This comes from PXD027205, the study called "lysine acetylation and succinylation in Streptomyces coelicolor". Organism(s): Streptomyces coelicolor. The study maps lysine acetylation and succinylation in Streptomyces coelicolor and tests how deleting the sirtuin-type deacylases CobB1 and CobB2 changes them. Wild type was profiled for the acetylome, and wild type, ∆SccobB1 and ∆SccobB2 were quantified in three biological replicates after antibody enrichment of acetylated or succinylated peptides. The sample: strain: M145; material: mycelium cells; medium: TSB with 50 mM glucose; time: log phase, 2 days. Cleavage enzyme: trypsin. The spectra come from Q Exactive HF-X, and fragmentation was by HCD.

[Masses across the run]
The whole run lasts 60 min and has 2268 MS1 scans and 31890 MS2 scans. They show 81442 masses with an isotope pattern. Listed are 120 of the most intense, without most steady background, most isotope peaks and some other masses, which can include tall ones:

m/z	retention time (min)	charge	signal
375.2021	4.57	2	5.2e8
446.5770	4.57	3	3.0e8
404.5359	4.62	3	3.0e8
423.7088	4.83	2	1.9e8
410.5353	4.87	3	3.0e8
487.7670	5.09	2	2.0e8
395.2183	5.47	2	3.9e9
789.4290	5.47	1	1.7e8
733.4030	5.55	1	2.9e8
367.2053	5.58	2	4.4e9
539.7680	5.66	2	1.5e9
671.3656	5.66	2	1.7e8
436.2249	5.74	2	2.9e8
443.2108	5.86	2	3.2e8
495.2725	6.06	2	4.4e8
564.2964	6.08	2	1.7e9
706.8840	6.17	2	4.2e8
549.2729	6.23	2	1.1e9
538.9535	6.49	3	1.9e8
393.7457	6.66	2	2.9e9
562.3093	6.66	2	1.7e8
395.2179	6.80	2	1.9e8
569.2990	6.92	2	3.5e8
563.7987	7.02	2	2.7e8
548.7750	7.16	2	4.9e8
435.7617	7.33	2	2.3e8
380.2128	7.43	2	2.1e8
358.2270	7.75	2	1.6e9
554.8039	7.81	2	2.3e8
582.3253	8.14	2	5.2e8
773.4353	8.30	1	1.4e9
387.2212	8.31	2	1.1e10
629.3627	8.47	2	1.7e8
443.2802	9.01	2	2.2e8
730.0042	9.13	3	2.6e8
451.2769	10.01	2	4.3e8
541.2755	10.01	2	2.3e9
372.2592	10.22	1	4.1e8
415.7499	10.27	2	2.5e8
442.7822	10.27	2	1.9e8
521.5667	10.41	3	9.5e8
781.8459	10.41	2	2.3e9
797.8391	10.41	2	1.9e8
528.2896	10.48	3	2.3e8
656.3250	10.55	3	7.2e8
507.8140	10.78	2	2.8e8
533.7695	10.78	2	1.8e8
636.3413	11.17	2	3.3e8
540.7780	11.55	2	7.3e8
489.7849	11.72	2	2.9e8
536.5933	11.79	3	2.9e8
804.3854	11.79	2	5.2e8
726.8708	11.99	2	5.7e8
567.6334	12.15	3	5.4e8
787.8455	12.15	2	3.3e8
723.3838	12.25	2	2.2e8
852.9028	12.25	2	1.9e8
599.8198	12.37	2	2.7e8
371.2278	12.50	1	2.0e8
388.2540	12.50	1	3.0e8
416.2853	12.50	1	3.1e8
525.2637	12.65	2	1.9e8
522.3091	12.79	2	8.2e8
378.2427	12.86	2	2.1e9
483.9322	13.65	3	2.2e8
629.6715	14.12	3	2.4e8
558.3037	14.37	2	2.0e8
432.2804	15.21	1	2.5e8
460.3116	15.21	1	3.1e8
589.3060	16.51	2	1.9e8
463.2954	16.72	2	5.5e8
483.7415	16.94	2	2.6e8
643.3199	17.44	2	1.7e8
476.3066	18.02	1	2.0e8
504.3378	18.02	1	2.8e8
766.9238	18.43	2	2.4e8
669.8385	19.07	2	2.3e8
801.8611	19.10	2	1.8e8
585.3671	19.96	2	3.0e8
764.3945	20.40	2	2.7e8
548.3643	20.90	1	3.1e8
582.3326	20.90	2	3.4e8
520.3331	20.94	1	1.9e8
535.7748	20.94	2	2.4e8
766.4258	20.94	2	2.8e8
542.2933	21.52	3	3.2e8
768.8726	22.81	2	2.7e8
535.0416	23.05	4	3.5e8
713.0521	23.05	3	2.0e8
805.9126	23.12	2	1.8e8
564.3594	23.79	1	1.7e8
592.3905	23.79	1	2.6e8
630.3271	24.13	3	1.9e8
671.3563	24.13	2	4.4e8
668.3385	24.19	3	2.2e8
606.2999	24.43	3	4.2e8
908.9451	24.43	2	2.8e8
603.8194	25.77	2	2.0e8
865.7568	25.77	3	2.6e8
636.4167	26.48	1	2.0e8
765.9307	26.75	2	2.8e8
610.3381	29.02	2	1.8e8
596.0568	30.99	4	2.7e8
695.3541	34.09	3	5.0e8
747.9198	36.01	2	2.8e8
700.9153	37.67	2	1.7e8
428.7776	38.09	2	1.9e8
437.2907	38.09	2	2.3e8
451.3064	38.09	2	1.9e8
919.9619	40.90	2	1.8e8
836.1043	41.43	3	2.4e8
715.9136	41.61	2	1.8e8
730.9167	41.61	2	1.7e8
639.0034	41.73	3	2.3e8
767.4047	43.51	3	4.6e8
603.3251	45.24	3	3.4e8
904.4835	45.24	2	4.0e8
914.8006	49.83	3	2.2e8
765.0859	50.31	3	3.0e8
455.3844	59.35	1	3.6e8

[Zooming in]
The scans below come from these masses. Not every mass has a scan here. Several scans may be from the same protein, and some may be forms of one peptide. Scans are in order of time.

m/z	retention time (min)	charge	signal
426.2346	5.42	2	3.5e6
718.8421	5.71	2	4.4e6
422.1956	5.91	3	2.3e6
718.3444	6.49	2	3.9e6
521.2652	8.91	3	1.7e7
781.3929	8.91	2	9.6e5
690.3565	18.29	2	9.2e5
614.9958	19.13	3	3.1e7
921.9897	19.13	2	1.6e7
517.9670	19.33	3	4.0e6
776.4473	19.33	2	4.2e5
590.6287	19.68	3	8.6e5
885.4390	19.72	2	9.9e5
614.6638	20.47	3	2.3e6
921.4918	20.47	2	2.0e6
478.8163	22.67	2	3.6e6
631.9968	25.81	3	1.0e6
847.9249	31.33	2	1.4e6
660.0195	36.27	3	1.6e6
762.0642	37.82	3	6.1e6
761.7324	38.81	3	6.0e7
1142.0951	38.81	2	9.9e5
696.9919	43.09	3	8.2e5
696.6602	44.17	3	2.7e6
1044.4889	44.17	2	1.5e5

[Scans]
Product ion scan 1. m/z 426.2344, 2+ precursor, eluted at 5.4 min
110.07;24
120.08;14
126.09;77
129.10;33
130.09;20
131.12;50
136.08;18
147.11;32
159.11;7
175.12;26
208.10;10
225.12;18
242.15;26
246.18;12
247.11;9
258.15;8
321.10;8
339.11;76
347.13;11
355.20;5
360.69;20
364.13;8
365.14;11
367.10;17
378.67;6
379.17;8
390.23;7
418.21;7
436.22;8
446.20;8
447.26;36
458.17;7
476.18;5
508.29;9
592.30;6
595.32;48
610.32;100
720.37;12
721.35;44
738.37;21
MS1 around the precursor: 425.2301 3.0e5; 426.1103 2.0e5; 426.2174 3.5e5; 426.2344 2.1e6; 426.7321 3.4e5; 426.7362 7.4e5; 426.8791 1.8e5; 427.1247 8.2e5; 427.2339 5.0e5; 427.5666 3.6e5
Likeliest peptide: IQYGGSVK, 99%
Assignments: y_1-H2O at 129.10, y_1-NH3 at 130.09, Y immonium at 136.08, y_1 at 147.11, b_2-NH3 at 225.12, b_2 at 242.15, y_2 at 246.18, y_7-H2O²⁺ at 360.69, internal YGGS at 365.14, y_4 at 390.23, y_5 at 447.26, y_6 at 610.32, y_7-H2O at 720.37, y_7-NH3 at 721.35, y_7 at 738.37

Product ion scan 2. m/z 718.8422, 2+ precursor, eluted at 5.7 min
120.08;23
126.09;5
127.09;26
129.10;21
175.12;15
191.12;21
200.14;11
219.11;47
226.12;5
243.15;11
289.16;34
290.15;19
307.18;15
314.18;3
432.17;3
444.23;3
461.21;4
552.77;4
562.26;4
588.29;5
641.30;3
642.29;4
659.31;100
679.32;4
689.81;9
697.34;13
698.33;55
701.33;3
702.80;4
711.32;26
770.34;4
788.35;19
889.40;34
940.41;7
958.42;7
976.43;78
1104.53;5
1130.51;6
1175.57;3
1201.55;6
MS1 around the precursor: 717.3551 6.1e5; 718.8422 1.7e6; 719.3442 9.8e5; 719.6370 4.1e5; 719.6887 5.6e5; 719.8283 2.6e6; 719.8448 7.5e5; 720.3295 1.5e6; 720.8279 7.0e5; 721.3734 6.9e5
Likeliest peptide: none found

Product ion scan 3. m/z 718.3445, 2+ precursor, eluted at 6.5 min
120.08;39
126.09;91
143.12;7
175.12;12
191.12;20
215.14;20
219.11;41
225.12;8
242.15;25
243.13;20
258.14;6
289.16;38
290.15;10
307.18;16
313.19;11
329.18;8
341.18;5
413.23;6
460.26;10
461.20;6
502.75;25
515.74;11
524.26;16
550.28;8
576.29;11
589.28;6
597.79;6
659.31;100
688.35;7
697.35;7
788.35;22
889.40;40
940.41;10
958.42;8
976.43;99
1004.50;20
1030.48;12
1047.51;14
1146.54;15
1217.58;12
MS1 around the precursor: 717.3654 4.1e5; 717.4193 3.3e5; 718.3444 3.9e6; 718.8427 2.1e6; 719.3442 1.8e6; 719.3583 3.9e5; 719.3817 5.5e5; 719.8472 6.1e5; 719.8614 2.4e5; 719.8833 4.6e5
Likeliest peptide: FAAK[+42.0106]STEPTGDGGR, 99%
Assignments: F immonium at 120.08, K(ac)-NH3 immonium at 126.09, K(ac) immonium at 143.12, y_1 at 175.12, a_2 at 191.12, b_2 at 219.11, internal AK[+42.0106] at 242.15, internal K[+42.0106]S at 258.14, y_3 at 289.16, b_3 at 290.15, internal AAK[+42.0106] at 313.19, internal AK[+42.0106]S at 329.18, b_4 at 460.26, y_7 at 659.31, y_8 at 788.35, y_9 at 889.40, y_10-H2O at 958.42, y_10 at 976.43, y_11 at 1146.54, y_12 at 1217.58

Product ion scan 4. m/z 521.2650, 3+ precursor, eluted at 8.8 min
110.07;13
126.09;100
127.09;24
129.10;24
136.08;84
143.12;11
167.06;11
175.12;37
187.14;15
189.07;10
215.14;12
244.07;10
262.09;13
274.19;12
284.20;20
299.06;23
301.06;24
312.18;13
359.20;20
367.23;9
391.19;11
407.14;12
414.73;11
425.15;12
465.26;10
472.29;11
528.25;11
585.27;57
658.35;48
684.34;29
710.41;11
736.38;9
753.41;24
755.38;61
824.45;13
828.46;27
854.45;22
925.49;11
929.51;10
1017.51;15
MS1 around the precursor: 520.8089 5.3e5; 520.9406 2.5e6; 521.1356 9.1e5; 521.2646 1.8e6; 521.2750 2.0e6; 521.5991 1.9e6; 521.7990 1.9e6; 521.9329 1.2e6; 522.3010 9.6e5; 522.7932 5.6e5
Likeliest peptide: LK[+42.0106]C[+57.0215]TYVAVGHSER, 99%
Assignments: H immonium at 110.07, K(ac)-NH3 immonium at 126.09, Y immonium at 136.08, K(ac) immonium at 143.12, y_1 at 175.12, internal C[+57.0215]T-H2O at 244.07, internal C[+57.0215]T at 262.09, b_2 at 284.20, internal C[+57.0215]TY-H2O at 407.14, internal C[+57.0215]TY at 425.15, y_4 at 528.25, y_5 at 585.27, y_6 at 684.34, y_7 at 755.38, y_8 at 854.45, y_9 at 1017.51

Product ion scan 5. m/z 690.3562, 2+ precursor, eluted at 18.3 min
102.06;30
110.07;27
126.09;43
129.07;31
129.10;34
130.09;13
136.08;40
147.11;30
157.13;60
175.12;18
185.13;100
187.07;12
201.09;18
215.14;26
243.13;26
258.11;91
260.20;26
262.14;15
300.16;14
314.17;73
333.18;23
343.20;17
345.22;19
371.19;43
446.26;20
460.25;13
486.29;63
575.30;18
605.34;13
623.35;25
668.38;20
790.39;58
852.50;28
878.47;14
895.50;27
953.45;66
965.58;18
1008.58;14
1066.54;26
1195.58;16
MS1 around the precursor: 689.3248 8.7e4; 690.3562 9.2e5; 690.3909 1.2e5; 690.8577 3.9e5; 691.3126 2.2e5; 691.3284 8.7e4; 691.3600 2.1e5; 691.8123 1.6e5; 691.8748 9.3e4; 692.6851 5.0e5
Likeliest peptide: LAELYSQELADK, 99%
Assignments: E immonium at 102.06, y_1-H2O at 129.10, y_1-NH3 at 130.09, Y immonium at 136.08, y_1 at 147.11, a_2 at 157.13, b_2 at 185.13, internal AD at 187.07, internal AE at 201.09, internal EL-CO at 215.14, internal EL at 243.13, internal QE at 258.11, y_2 at 262.14, internal LAD at 300.16, b_3 at 314.17, y_3 at 333.18, internal QEL at 371.19, y_4 at 446.26, y_7 at 790.39, y_8 at 953.45, y_9 at 1066.54, y_10 at 1195.58

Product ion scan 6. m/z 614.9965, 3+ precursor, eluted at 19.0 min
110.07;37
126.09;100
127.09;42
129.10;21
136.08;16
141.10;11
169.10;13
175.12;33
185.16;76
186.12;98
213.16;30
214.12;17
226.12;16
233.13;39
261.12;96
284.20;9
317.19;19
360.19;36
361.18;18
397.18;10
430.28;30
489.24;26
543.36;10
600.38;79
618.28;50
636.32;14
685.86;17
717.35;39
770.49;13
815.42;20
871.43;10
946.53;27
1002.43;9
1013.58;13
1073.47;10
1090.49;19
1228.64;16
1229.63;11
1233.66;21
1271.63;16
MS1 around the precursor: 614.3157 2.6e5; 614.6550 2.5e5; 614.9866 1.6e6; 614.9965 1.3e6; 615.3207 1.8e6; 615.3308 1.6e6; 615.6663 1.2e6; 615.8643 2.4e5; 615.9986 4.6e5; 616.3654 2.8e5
Likeliest peptide: IVPYVPQGTK[+43.0058]VEQGER, 85%
Assignments: Y immonium at 136.08, y_1 at 175.12, a_2 at 185.16, b_2 at 213.16, internal VPY at 360.19, y_3 at 361.18, y_4 at 489.24, y_5 at 618.28, y_11²⁺ at 636.32, y_6 at 717.35, y_7-NH3 at 871.43, y_11 at 1271.63

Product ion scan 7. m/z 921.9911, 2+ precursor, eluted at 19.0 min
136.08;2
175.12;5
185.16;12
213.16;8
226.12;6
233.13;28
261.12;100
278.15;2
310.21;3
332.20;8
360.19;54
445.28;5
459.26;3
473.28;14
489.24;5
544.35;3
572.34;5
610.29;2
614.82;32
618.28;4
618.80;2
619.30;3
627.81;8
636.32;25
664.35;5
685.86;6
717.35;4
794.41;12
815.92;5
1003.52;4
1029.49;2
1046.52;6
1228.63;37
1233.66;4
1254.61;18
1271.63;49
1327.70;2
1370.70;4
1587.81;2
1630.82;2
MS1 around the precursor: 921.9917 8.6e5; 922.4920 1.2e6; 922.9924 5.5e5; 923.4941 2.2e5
The same neutral mass as scan 6, at another charge and at about the same time. The peaks in common include that scan's b_2, y_1, y_4, y_5, y_6, y_11 and y_11²⁺.
Likeliest peptide: IVPYVPQGTK[+43.0058]VEQGER, 75%
Assignments: Y immonium at 136.08, y_1 at 175.12, a_2 at 185.16, b_2 at 213.16, b_3 at 310.21, internal VPY at 360.19, a_4 at 445.28, internal VPYV at 459.26, b_4 at 473.28, y_4 at 489.24, a_5 at 544.35, b_5 at 572.34, y_5 at 618.28, y_11-NH3²⁺ at 627.81, y_11²⁺ at 636.32, y_12²⁺ at 685.86, y_6 at 717.35, y_14²⁺ at 815.92, y_9-NH3 at 1029.49, y_9 at 1046.52, y_11-NH3 at 1254.61, y_11 at 1271.63, y_12 at 1370.70, y_14 at 1630.82

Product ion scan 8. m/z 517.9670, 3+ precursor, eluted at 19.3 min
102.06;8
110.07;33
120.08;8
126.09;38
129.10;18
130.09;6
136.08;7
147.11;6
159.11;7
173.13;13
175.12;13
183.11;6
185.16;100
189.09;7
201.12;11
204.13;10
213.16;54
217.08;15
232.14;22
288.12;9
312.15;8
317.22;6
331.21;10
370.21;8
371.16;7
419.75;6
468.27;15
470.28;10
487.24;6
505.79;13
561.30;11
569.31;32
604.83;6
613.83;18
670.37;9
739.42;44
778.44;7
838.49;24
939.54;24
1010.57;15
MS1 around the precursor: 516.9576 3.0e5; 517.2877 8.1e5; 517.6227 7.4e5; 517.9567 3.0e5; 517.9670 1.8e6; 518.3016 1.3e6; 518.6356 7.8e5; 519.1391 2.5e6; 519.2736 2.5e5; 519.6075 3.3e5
Likeliest peptide: LVLSEATVK[+42.0106]THVGR, 99%
Assignments: E immonium at 102.06, H immonium at 110.07, K(ac)-NH3 immonium at 126.09, internal LS-CO at 173.13, y_1 at 175.12, internal LS-H2O at 183.11, a_2 at 185.16, internal SE-CO at 189.09, internal LS at 201.12, b_2 at 213.16, internal SE at 217.08, y_2 at 232.14, internal SEA at 288.12, y_3 at 331.21, y_6²⁺ at 370.21, y_7²⁺ at 419.75, y_4 at 468.27, y_9²⁺ at 505.79, y_5 at 569.31, y_11-H2O²⁺ at 604.83, y_11²⁺ at 613.83, y_12²⁺ at 670.37, y_6 at 739.42, y_7 at 838.49, y_8 at 939.54, y_9 at 1010.57

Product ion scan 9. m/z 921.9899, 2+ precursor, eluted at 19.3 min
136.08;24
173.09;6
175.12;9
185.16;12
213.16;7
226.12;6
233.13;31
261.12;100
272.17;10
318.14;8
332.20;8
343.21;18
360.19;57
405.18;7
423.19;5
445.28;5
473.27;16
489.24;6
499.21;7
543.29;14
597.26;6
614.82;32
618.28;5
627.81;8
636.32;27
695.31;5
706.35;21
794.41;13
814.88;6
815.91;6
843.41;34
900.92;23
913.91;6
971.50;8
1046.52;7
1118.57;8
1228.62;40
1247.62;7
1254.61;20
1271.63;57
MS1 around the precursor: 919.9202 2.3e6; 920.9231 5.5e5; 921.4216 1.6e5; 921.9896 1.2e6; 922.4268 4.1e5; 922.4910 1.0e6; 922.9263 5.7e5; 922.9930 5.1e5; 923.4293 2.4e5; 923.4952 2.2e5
Likeliest peptide: IVPYVPQGTK[+43.0058]VEQGER, 35%
Assignments: Y immonium at 136.08, y_1 at 175.12, a_2 at 185.16, b_2 at 213.16, internal VPY at 360.19, a_4 at 445.28, b_4 at 473.27, y_4 at 489.24, y_5 at 618.28, y_11-NH3²⁺ at 627.81, y_11²⁺ at 636.32, y_14²⁺ at 815.91, y_9 at 1046.52, y_11-NH3 at 1254.61, y_11 at 1271.63

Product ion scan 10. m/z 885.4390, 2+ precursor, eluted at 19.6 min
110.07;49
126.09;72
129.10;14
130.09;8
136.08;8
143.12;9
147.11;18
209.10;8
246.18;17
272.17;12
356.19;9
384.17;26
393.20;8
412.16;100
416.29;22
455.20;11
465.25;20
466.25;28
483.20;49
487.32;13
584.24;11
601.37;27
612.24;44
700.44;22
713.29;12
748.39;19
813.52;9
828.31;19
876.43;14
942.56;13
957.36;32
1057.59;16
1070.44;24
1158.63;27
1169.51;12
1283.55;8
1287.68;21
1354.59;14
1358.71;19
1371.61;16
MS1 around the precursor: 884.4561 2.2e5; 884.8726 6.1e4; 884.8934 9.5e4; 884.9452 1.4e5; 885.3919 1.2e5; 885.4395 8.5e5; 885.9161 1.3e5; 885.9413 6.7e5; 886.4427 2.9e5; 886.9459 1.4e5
Likeliest peptide: [-17.0265]-QYHAETDEIVNAK[+42.0106]VK, 99%
Assignments: H immonium at 110.07, K(ac)-NH3 immonium at 126.09, y_1-H2O at 129.10, y_1-NH3 at 130.09, Y immonium at 136.08, K(ac) immonium at 143.12, y_1 at 147.11, internal HA at 209.10, y_2 at 246.18, internal NAK[+42.0106] at 356.19, a_3 at 384.17, b_3 at 412.16, y_3 at 416.29, a_4 at 455.20, b_4 at 483.20, y_4 at 487.32, a_5 at 584.24, y_5 at 601.37, b_5 at 612.24, y_6 at 700.44, b_6 at 713.29, y_13²⁺ at 748.39, y_7 at 813.52, b_7 at 828.31, parent-H2O²⁺ at 876.43, y_8 at 942.56, b_8 at 957.36, y_9 at 1057.59, b_9 at 1070.44, y_10 at 1158.63, b_10 at 1169.51, b_11 at 1283.55, y_11 at 1287.68, b_12 at 1354.59, y_12 at 1358.71

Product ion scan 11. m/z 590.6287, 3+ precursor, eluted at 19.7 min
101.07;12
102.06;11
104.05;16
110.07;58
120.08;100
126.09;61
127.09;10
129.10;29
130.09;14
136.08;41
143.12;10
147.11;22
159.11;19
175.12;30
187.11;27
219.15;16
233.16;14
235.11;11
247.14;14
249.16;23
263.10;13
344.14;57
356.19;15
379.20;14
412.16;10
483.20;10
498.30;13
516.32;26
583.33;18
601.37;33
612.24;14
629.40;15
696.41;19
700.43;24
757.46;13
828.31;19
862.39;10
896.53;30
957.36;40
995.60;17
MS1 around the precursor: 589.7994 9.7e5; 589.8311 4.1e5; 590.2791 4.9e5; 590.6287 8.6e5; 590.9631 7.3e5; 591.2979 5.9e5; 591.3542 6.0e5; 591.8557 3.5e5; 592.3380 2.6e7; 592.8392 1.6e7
The same neutral mass as scan 10, in a different charge state and at about the same time. Recurring here: that scan's b_3, b_4, b_5, b_7, b_8, y_1, y_5 and y_6.
Likeliest peptide: [-17.0265]-QYHAETDEIVNAK[+42.0106]VK, 99%
Assignments: Q immonium at 101.07, E immonium at 102.06, H immonium at 110.07, K(ac)-NH3 immonium at 126.09, y_1-H2O at 129.10, y_1-NH3 at 130.09, Y immonium at 136.08, K(ac) immonium at 143.12, y_1 at 147.11, internal NAK[+42.0106] at 356.19, b_3 at 412.16, b_4 at 483.20, y_5 at 601.37, b_5 at 612.24, y_6 at 700.43, b_7 at 828.31, b_8 at 957.36

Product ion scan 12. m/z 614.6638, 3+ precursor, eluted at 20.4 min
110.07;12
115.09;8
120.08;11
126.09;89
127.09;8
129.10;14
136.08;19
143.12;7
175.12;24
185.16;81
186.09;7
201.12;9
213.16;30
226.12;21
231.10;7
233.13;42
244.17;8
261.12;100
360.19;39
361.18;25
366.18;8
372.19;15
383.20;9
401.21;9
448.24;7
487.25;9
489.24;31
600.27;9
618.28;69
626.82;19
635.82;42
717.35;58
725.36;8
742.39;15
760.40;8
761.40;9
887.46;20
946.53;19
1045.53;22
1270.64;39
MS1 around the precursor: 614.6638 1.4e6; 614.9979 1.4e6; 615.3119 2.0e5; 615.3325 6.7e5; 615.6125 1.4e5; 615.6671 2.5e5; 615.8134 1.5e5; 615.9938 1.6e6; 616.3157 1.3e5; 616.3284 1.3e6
Compared with scan 6, the neutral mass is about 1.00 Da lighter. Recurring here: that scan's b_2, y_1, y_3, y_4, y_5 and y_6. Moved by the same mass, divided by the ion's charge: that scan's y_11 to 1270.64, y_11²⁺ to 635.82.
Likeliest peptide: IVPYVPQGTK[+42.0106]VEQGER, 99%
Assignments: K(ac)-NH3 immonium at 126.09, Y immonium at 136.08, K(ac) immonium at 143.12, y_1 at 175.12, a_2 at 185.16, internal QG at 186.09, b_2 at 213.16, internal PQ at 226.12, internal PY-CO at 233.13, internal PY at 261.12, internal VPY at 360.19, y_3 at 361.18, y_4 at 489.24, y_5-H2O at 600.27, y_5 at 618.28, y_11-H2O²⁺ at 626.82, y_11²⁺ at 635.82, y_6 at 717.35, b_14-NH3²⁺ at 761.40, y_7 at 887.46, y_9 at 1045.53, y_11 at 1270.64

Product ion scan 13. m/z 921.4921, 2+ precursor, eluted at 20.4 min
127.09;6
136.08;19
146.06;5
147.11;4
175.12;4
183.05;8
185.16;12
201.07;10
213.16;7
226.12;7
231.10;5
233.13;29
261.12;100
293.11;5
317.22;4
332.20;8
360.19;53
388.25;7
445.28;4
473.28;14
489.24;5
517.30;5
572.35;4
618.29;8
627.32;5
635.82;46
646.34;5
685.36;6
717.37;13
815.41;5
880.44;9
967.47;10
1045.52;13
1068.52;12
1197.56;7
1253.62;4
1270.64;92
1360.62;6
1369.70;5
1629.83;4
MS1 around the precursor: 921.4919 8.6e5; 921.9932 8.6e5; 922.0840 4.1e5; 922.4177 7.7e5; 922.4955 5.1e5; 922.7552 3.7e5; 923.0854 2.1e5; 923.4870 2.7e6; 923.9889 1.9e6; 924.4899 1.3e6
The same neutral mass as scan 12, in a different charge state and at about the same time. Recurring here: scan 12's b_2, y_1, y_4, y_5, y_9, y_11 and y_11²⁺.
Likeliest peptide: IVPYVPQGTK[+42.0106]VEQGER, 90%
Assignments: Y immonium at 136.08, y_1 at 175.12, a_2 at 185.16, b_2 at 213.16, internal PQ at 226.12, internal PY-CO at 233.13, internal PY at 261.12, internal VPY at 360.19, a_4 at 445.28, b_4 at 473.28, y_4 at 489.24, b_5 at 572.35, y_5 at 618.29, y_11-NH3²⁺ at 627.32, y_11²⁺ at 635.82, y_12²⁺ at 685.36, y_14²⁺ at 815.41, y_9 at 1045.52, y_11-NH3 at 1253.62, y_11 at 1270.64, y_12 at 1369.70, y_14 at 1629.83

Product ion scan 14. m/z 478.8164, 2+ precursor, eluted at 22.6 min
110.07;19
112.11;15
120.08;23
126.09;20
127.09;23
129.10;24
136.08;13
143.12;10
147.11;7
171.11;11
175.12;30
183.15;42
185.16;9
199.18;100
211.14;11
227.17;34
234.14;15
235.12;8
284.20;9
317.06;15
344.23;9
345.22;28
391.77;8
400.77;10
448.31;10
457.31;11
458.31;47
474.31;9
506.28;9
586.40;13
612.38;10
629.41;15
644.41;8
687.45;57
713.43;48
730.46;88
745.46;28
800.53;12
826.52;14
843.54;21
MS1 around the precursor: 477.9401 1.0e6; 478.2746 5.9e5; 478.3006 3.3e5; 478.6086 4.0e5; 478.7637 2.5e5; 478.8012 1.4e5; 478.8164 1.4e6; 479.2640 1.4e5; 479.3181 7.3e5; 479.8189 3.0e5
Likeliest peptide: ILTK[+43.0058]LGLR, 90%
Assignments: internal LG-CO at 143.12, internal LG at 171.11, y_1 at 175.12, a_2 at 199.18, b_2 at 227.17, internal LGL at 284.20, y_3 at 345.22, y_4 at 458.31, y_5-NH3 at 612.38, y_5 at 629.41, y_6-NH3 at 713.43, y_6 at 730.46, y_7-NH3 at 826.52, y_7 at 843.54

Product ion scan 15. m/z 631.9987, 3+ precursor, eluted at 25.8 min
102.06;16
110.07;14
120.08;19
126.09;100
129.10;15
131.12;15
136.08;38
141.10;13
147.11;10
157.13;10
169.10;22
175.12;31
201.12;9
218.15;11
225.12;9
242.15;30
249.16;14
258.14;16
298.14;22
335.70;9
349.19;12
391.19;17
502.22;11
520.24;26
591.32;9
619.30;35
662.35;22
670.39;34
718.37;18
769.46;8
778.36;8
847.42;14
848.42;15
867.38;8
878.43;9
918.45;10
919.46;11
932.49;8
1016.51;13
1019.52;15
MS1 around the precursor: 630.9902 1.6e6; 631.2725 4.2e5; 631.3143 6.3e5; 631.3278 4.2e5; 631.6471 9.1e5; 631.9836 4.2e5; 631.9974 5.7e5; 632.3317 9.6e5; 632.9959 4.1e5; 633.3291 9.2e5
Likeliest peptide: IQYGGSVK[+42.0106]SGNVAEIMAK, 90%
Assignments: E immonium at 102.06, K(ac)-NH3 immonium at 126.09, y_1-H2O at 129.10, Y immonium at 136.08, y_1 at 147.11, y_2-NH3 at 201.12, y_2 at 218.15, b_2-NH3 at 225.12, b_2 at 242.15, y_3 at 349.19, y_5 at 591.32, y_6 at 662.35, y_9 at 932.49, b_10 at 1019.52

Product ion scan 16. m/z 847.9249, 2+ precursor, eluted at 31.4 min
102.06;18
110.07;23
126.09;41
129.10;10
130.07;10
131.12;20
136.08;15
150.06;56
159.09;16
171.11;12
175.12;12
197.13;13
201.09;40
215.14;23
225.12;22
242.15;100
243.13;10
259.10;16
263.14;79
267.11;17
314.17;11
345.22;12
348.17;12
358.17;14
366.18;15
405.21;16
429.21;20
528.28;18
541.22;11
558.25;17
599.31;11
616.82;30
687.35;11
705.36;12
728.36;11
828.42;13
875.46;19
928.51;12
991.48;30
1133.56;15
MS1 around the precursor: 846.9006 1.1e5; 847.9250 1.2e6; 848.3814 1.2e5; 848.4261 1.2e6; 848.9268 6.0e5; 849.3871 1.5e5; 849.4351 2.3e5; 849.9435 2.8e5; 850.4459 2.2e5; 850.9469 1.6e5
Likeliest peptide: IQYGGSVK[+42.0106]SGNVAEIM, 99%
Assignments: E immonium at 102.06, K(ac)-NH3 immonium at 126.09, Y immonium at 136.08, y_1 at 150.06, internal VA at 171.11, internal AE at 201.09, internal EI-CO at 215.14, b_2-NH3 at 225.12, b_2 at 242.15, internal EI at 243.13, internal SGN at 259.10, y_2 at 263.14, internal AEI at 314.17, internal SGNV at 358.17, b_3 at 405.21, internal K[+42.0106]SGN at 429.21, b_12²⁺ at 616.82, b_7-H2O at 687.35, b_7 at 705.36, b_8 at 875.46, b_11 at 1133.56

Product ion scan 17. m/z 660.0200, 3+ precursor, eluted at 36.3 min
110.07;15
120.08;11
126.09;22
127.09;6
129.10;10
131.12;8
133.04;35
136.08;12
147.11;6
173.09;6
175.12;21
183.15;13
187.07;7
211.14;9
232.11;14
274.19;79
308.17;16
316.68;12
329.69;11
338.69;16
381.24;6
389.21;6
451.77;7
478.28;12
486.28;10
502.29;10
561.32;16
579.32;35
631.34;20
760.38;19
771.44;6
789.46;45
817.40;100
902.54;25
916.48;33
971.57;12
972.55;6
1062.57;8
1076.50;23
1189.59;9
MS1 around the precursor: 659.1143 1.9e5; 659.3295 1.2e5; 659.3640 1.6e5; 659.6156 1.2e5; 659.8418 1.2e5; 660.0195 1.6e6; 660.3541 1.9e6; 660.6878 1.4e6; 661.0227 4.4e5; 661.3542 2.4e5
Likeliest peptide: K[+42.0106]HGLTPILC[+57.0215]VGEELDVR, 99%
Assignments: H immonium at 110.07, K(ac)-NH3 immonium at 126.09, C(cam) immonium at 133.04, y_1 at 175.12, internal PI-CO at 183.15, internal GE at 187.07, internal PI at 211.14, y_2 at 274.19, b_2 at 308.17, b_6-H2O²⁺ at 329.69, b_6²⁺ at 338.69, y_3 at 389.21, b_8²⁺ at 451.77, b_4 at 478.28, y_4 at 502.29, b_5-H2O at 561.32, b_5 at 579.32, y_5 at 631.34, y_6 at 760.38, b_7-H2O at 771.44, b_7 at 789.46, y_7 at 817.40, b_8 at 902.54, y_8 at 916.48, b_9 at 1062.57, y_9 at 1076.50, y_10 at 1189.59

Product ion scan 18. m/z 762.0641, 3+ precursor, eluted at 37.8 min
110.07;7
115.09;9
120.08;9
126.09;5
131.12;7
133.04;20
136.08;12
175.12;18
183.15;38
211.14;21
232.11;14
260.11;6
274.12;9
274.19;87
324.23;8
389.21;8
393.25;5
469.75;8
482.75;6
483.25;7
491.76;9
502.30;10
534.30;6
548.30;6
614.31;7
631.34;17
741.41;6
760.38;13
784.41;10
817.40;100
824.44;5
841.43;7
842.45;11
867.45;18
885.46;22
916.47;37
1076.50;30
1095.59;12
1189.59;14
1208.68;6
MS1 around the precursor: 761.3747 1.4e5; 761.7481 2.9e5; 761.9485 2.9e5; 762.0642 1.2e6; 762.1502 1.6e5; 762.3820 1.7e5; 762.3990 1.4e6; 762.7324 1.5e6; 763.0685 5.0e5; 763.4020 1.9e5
Against scan 17, the neutral mass is about 306.13 Da heavier. The peaks in common include that scan's y_3, y_4, y_5, y_6, y_7, y_8, y_9 and y_10. Shifted by that mass, divided by the ion's charge: scan 17's b_2 to 614.31 (b_5 here), b_4 to 784.41 (b_7 here), b_5 to 885.46 (b_8 here), b_6²⁺ to 491.76 (b_9²⁺ here), b_7 to 1095.59 (b_10 here).
Likeliest peptide: AAYK[+43.0058]HGLTPILC[+57.0215]VGEELDVR, 85%
Assignments: H immonium at 110.07, a_2 at 115.09, C(cam) immonium at 133.04, Y immonium at 136.08, y_1 at 175.12, internal PI-CO at 183.15, internal PI at 211.14, internal C[+57.0215]V-CO at 232.11, internal C[+57.0215]V at 260.11, internal LC[+57.0215] at 274.12, y_2 at 274.19, internal PIL at 324.23, y_3 at 389.21, b_9-H2O²⁺ at 482.75, b_9-H2O²⁺+i at 483.25, b_9²⁺ at 491.76, y_4 at 502.30, b_10²⁺ at 548.30, b_5 at 614.31, y_5 at 631.34, y_6 at 760.38, b_7 at 784.41, y_7 at 817.40, b_8-H2O at 867.45, b_8 at 885.46, y_8 at 916.47, y_9 at 1076.50, b_10 at 1095.59, y_10 at 1189.59, b_11 at 1208.68

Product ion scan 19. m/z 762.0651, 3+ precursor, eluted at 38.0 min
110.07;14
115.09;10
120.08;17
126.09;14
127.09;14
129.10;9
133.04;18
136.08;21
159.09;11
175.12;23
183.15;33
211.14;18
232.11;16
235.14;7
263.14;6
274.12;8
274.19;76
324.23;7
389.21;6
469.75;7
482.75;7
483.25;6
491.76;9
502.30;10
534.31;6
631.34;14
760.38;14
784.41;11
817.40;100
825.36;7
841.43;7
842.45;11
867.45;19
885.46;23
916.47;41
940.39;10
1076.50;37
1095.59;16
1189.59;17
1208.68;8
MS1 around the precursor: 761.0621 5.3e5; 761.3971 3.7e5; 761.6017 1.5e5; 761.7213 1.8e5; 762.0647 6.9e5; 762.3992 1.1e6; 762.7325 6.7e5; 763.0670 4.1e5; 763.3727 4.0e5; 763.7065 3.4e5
Same precursor as scan 18 and at about the same time. Recurring here: that scan's y_3, y_4, y_5, y_6, y_7, y_8, y_9 and y_10.
Likeliest peptide: AAYK[+43.0058]HGLTPILC[+57.0215]VGEELDVR, 90%
Assignments: H immonium at 110.07, a_2 at 115.09, C(cam) immonium at 133.04, Y immonium at 136.08, y_1 at 175.12, internal PI-CO at 183.15, internal PI at 211.14, internal LC[+57.0215] at 274.12, y_2 at 274.19, internal PIL at 324.23, y_3 at 389.21, b_9-H2O²⁺ at 482.75, b_9-NH3²⁺ at 483.25, b_9²⁺ at 491.76, y_4 at 502.30, y_5 at 631.34, y_6 at 760.38, b_7 at 784.41, y_7 at 817.40, b_8-H2O at 867.45, b_8 at 885.46, y_8 at 916.47, y_9 at 1076.50, b_10 at 1095.59, y_10 at 1189.59, b_11 at 1208.68

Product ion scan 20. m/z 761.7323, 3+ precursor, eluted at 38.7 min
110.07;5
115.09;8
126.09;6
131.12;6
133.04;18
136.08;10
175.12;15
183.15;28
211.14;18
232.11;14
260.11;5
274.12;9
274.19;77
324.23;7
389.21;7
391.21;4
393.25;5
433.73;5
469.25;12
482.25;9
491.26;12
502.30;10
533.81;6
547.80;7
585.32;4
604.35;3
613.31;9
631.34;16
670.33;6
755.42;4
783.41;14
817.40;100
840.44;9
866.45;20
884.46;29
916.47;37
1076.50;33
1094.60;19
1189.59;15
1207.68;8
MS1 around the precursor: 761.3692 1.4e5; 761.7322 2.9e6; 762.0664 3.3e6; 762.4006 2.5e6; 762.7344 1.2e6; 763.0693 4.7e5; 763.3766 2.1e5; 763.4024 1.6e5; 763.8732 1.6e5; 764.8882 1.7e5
Against scan 17, the neutral mass is about 305.14 Da heavier. Recurring here: scan 17's y_2, y_3, y_4, y_5, y_7, y_8, y_9 and y_10. Shifted by that mass, divided by the ion's charge: scan 17's b_2 to 613.31 (b_5 here), b_4 to 783.41 (b_7 here), b_5 to 884.46 (b_8 here), b_6²⁺ to 491.26 (b_9²⁺ here), b_7 to 1094.60 (b_10 here).
Likeliest peptide: AAYK[+42.0106]HGLTPILC[+57.0215]VGEELDVR, 99%
Assignments: H immonium at 110.07, a_2 at 115.09, K(ac)-NH3 immonium at 126.09, C(cam) immonium at 133.04, Y immonium at 136.08, y_1 at 175.12, internal PI-CO at 183.15, internal PI at 211.14, internal C[+57.0215]V-CO at 232.11, internal C[+57.0215]V at 260.11, internal LC[+57.0215] at 274.12, y_2 at 274.19, internal PIL at 324.23, y_3 at 389.21, b_8-H2O²⁺ at 433.73, b_9-H2O²⁺ at 482.25, b_9²⁺ at 491.26, y_4 at 502.30, b_10²⁺ at 547.80, a_5 at 585.32, b_11²⁺ at 604.35, b_5 at 613.31, y_5 at 631.34, b_6 at 670.33, a_7 at 755.42, b_7 at 783.41, y_7 at 817.40, b_8-H2O at 866.45, b_8 at 884.46, y_8 at 916.47, y_9 at 1076.50, b_10 at 1094.60, y_10 at 1189.59, b_11 at 1207.68

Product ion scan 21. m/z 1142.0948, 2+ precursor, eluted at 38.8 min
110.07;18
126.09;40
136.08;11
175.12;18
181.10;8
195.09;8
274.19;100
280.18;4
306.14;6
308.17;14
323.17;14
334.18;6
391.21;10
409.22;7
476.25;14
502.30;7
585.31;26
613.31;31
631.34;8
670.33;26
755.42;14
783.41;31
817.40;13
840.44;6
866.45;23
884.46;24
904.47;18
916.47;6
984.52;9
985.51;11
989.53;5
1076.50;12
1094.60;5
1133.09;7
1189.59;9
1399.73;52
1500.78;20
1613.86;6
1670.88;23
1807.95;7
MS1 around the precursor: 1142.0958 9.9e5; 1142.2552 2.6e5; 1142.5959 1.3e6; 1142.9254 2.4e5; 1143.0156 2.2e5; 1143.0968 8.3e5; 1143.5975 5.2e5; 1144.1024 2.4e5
Same neutral mass as scan 20, in a different charge state and at about the same time. Shared peaks include that scan's y_1, y_2, y_4, y_5, y_7, y_8, y_9 and y_10.
Likeliest peptide: AAYK[+42.0106]HGLTPILC[+57.0215]VGEELDVR, 99%
Assignments: H immonium at 110.07, K(ac)-NH3 immonium at 126.09, Y immonium at 136.08, y_1 at 175.12, internal HG at 195.09, y_2 at 274.19, internal K[+42.0106]H-CO at 280.18, b_3 at 306.14, internal K[+42.0106]H at 308.17, internal YK[+42.0106] at 334.18, internal HGLT at 409.22, b_4 at 476.25, y_4 at 502.30, a_5 at 585.31, b_5 at 613.31, y_5 at 631.34, b_6 at 670.33, a_7 at 755.42, b_7 at 783.41, y_7 at 817.40, b_8-H2O at 866.45, b_8 at 884.46, y_16²⁺ at 904.47, y_8 at 916.47, y_17²⁺ at 989.53, y_9 at 1076.50, b_10 at 1094.60, parent-H2O²⁺ at 1133.09, y_10 at 1189.59, y_12 at 1399.73, y_13 at 1500.78, y_14 at 1613.86, y_15 at 1670.88, y_16 at 1807.95

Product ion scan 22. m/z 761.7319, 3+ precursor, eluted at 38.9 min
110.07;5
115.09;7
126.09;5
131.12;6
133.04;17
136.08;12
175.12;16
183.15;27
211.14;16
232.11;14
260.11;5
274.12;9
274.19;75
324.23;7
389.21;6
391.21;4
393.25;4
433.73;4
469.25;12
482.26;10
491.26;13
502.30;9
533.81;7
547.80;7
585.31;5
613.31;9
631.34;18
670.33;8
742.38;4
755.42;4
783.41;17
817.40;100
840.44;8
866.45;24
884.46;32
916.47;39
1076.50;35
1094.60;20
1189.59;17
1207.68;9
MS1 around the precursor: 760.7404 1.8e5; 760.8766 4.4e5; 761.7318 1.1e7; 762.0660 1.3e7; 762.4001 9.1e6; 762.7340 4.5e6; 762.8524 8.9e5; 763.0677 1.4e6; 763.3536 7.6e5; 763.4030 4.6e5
The same neutral mass as scan 21, in a different charge state and at about the same time. Shared peaks include that scan's y_1, y_2, y_4, y_5, y_7, y_8, y_9 and y_10.
Likeliest peptide: AAYK[+42.0106]HGLTPILC[+57.0215]VGEELDVR, 99%
Assignments: H immonium at 110.07, a_2 at 115.09, K(ac)-NH3 immonium at 126.09, C(cam) immonium at 133.04, Y immonium at 136.08, y_1 at 175.12, internal PI-CO at 183.15, internal PI at 211.14, internal C[+57.0215]V-CO at 232.11, internal C[+57.0215]V at 260.11, internal LC[+57.0215] at 274.12, y_2 at 274.19, internal PIL at 324.23, y_3 at 389.21, b_8-H2O²⁺ at 433.73, b_9-H2O²⁺ at 482.26, b_9²⁺ at 491.26, y_4 at 502.30, b_10²⁺ at 547.80, a_5 at 585.31, b_5 at 613.31, y_5 at 631.34, b_6 at 670.33, y_6-H2O at 742.38, a_7 at 755.42, b_7 at 783.41, y_7 at 817.40, b_8-H2O at 866.45, b_8 at 884.46, y_8 at 916.47, y_9 at 1076.50, b_10 at 1094.60, y_10 at 1189.59, b_11 at 1207.68

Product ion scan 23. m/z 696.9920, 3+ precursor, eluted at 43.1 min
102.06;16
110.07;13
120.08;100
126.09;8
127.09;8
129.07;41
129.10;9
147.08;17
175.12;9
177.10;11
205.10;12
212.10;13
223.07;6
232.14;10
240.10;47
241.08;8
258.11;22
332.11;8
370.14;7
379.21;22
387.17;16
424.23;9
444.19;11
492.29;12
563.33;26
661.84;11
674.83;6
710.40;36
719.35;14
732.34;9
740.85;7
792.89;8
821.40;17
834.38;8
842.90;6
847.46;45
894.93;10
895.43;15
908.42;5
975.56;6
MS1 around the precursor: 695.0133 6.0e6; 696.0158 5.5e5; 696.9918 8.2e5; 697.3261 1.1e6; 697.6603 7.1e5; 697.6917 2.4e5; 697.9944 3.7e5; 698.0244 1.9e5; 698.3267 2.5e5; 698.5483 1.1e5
Likeliest peptide: no peptide assigned

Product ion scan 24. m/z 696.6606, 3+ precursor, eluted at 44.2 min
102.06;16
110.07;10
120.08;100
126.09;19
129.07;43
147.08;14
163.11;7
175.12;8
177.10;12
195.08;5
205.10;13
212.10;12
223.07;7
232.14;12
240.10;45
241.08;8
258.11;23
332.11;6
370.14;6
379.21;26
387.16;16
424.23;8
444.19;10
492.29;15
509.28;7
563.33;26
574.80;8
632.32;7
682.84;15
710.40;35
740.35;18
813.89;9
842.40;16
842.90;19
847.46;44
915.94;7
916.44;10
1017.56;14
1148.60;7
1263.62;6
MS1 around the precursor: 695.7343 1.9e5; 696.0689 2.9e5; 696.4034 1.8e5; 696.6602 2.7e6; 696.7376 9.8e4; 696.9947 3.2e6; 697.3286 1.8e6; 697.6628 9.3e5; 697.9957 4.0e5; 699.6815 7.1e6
Likeliest peptide: EQFGFDTDMK[+42.0106]HFAIFGR, 99%
Assignments: a_1 at 102.06, H immonium at 110.07, F immonium at 120.08, K(ac)-NH3 immonium at 126.09, y_1 at 175.12, internal FG-CO at 177.10, internal FG at 205.10, y_2 at 232.14, b_2-H2O at 240.10, b_2 at 258.11, internal DTD at 332.11, y_3 at 379.21, b_3-H2O at 387.16, y_7²⁺ at 424.23, b_4-H2O at 444.19, y_4 at 492.29, y_8²⁺ at 509.28, y_5 at 563.33, y_9²⁺ at 574.80, y_10²⁺ at 632.32, y_11²⁺ at 682.84, y_6 at 710.40, y_12²⁺ at 740.35, y_13²⁺ at 813.89, y_14²⁺ at 842.40, y_14²⁺+i at 842.90, y_7 at 847.46, y_15²⁺ at 915.94, y_15²⁺+i at 916.44, y_8 at 1017.56, y_9 at 1148.60, y_10 at 1263.62

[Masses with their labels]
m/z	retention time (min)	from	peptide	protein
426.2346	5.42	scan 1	IQYGGSVK	tpiA
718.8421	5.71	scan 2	unknown	-
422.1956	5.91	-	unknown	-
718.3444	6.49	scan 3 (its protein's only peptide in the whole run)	FAAK[+42.0106]STEPTGDGGR	DUF2252 domain-containing protein (Q9XA23) (rests on one peptide)
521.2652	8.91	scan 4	LK[+42.0106]C[+57.0215]TYVAVGHSER	tpiA
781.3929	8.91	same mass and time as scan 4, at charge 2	LK[+42.0106]C[+57.0215]TYVAVGHSER	tpiA
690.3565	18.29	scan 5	LAELYSQELADK	tpiA
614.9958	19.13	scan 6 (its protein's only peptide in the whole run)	IVPYVPQGTK[+43.0058]VEQGER	psd (rests on one peptide)
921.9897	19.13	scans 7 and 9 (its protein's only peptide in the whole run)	IVPYVPQGTK[+43.0058]VEQGER (uncertain)	psd, if the peptide is right (rests on one peptide)
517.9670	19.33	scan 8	LVLSEATVK[+42.0106]THVGR	Two component system response regulator (Q9X850)
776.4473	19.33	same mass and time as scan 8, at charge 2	LVLSEATVK[+42.0106]THVGR	Two component system response regulator (Q9X850)
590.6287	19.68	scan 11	[-17.0265]-QYHAETDEIVNAK[+42.0106]VK	tpiA
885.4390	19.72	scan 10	[-17.0265]-QYHAETDEIVNAK[+42.0106]VK	tpiA
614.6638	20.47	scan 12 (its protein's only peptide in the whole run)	IVPYVPQGTK[+42.0106]VEQGER	psd (rests on one peptide)
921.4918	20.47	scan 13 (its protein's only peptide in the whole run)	IVPYVPQGTK[+42.0106]VEQGER	psd (rests on one peptide)
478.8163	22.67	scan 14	ILTK[+43.0058]LGLR	Two component system response regulator (Q9X850)
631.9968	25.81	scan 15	IQYGGSVK[+42.0106]SGNVAEIMAK	tpiA
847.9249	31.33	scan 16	IQYGGSVK[+42.0106]SGNVAEIM	tpiA
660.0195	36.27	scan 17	K[+42.0106]HGLTPILC[+57.0215]VGEELDVR	tpiA
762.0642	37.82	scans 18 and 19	AAYK[+43.0058]HGLTPILC[+57.0215]VGEELDVR	tpiA
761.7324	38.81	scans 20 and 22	AAYK[+42.0106]HGLTPILC[+57.0215]VGEELDVR	tpiA
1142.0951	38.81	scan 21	AAYK[+42.0106]HGLTPILC[+57.0215]VGEELDVR	tpiA
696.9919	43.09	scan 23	unknown	-
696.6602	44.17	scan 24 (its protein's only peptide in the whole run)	EQFGFDTDMK[+42.0106]HFAIFGR	Iron uptake regulatory protein (Q9K4F8) (rests on one peptide)
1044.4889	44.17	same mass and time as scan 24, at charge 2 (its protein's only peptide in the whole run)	EQFGFDTDMK[+42.0106]HFAIFGR	Iron uptake regulatory protein (Q9K4F8) (rests on one peptide)

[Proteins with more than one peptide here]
- Scans 1, 4, 5, 10, 11, 15, 16, 17, 18, 19, 20, 21 and 22: 8 peptides of Triosephosphate isomerase (tpiA, Q9Z520). These scans cover residues 92-104, 106-140, 200-211 and 214-231 of its 258 residues.
- Scans 8 and 14: 2 peptides of Two component system response regulator (SCO3389, Q9X850). These scans cover residues 181-202 of its 224 residues.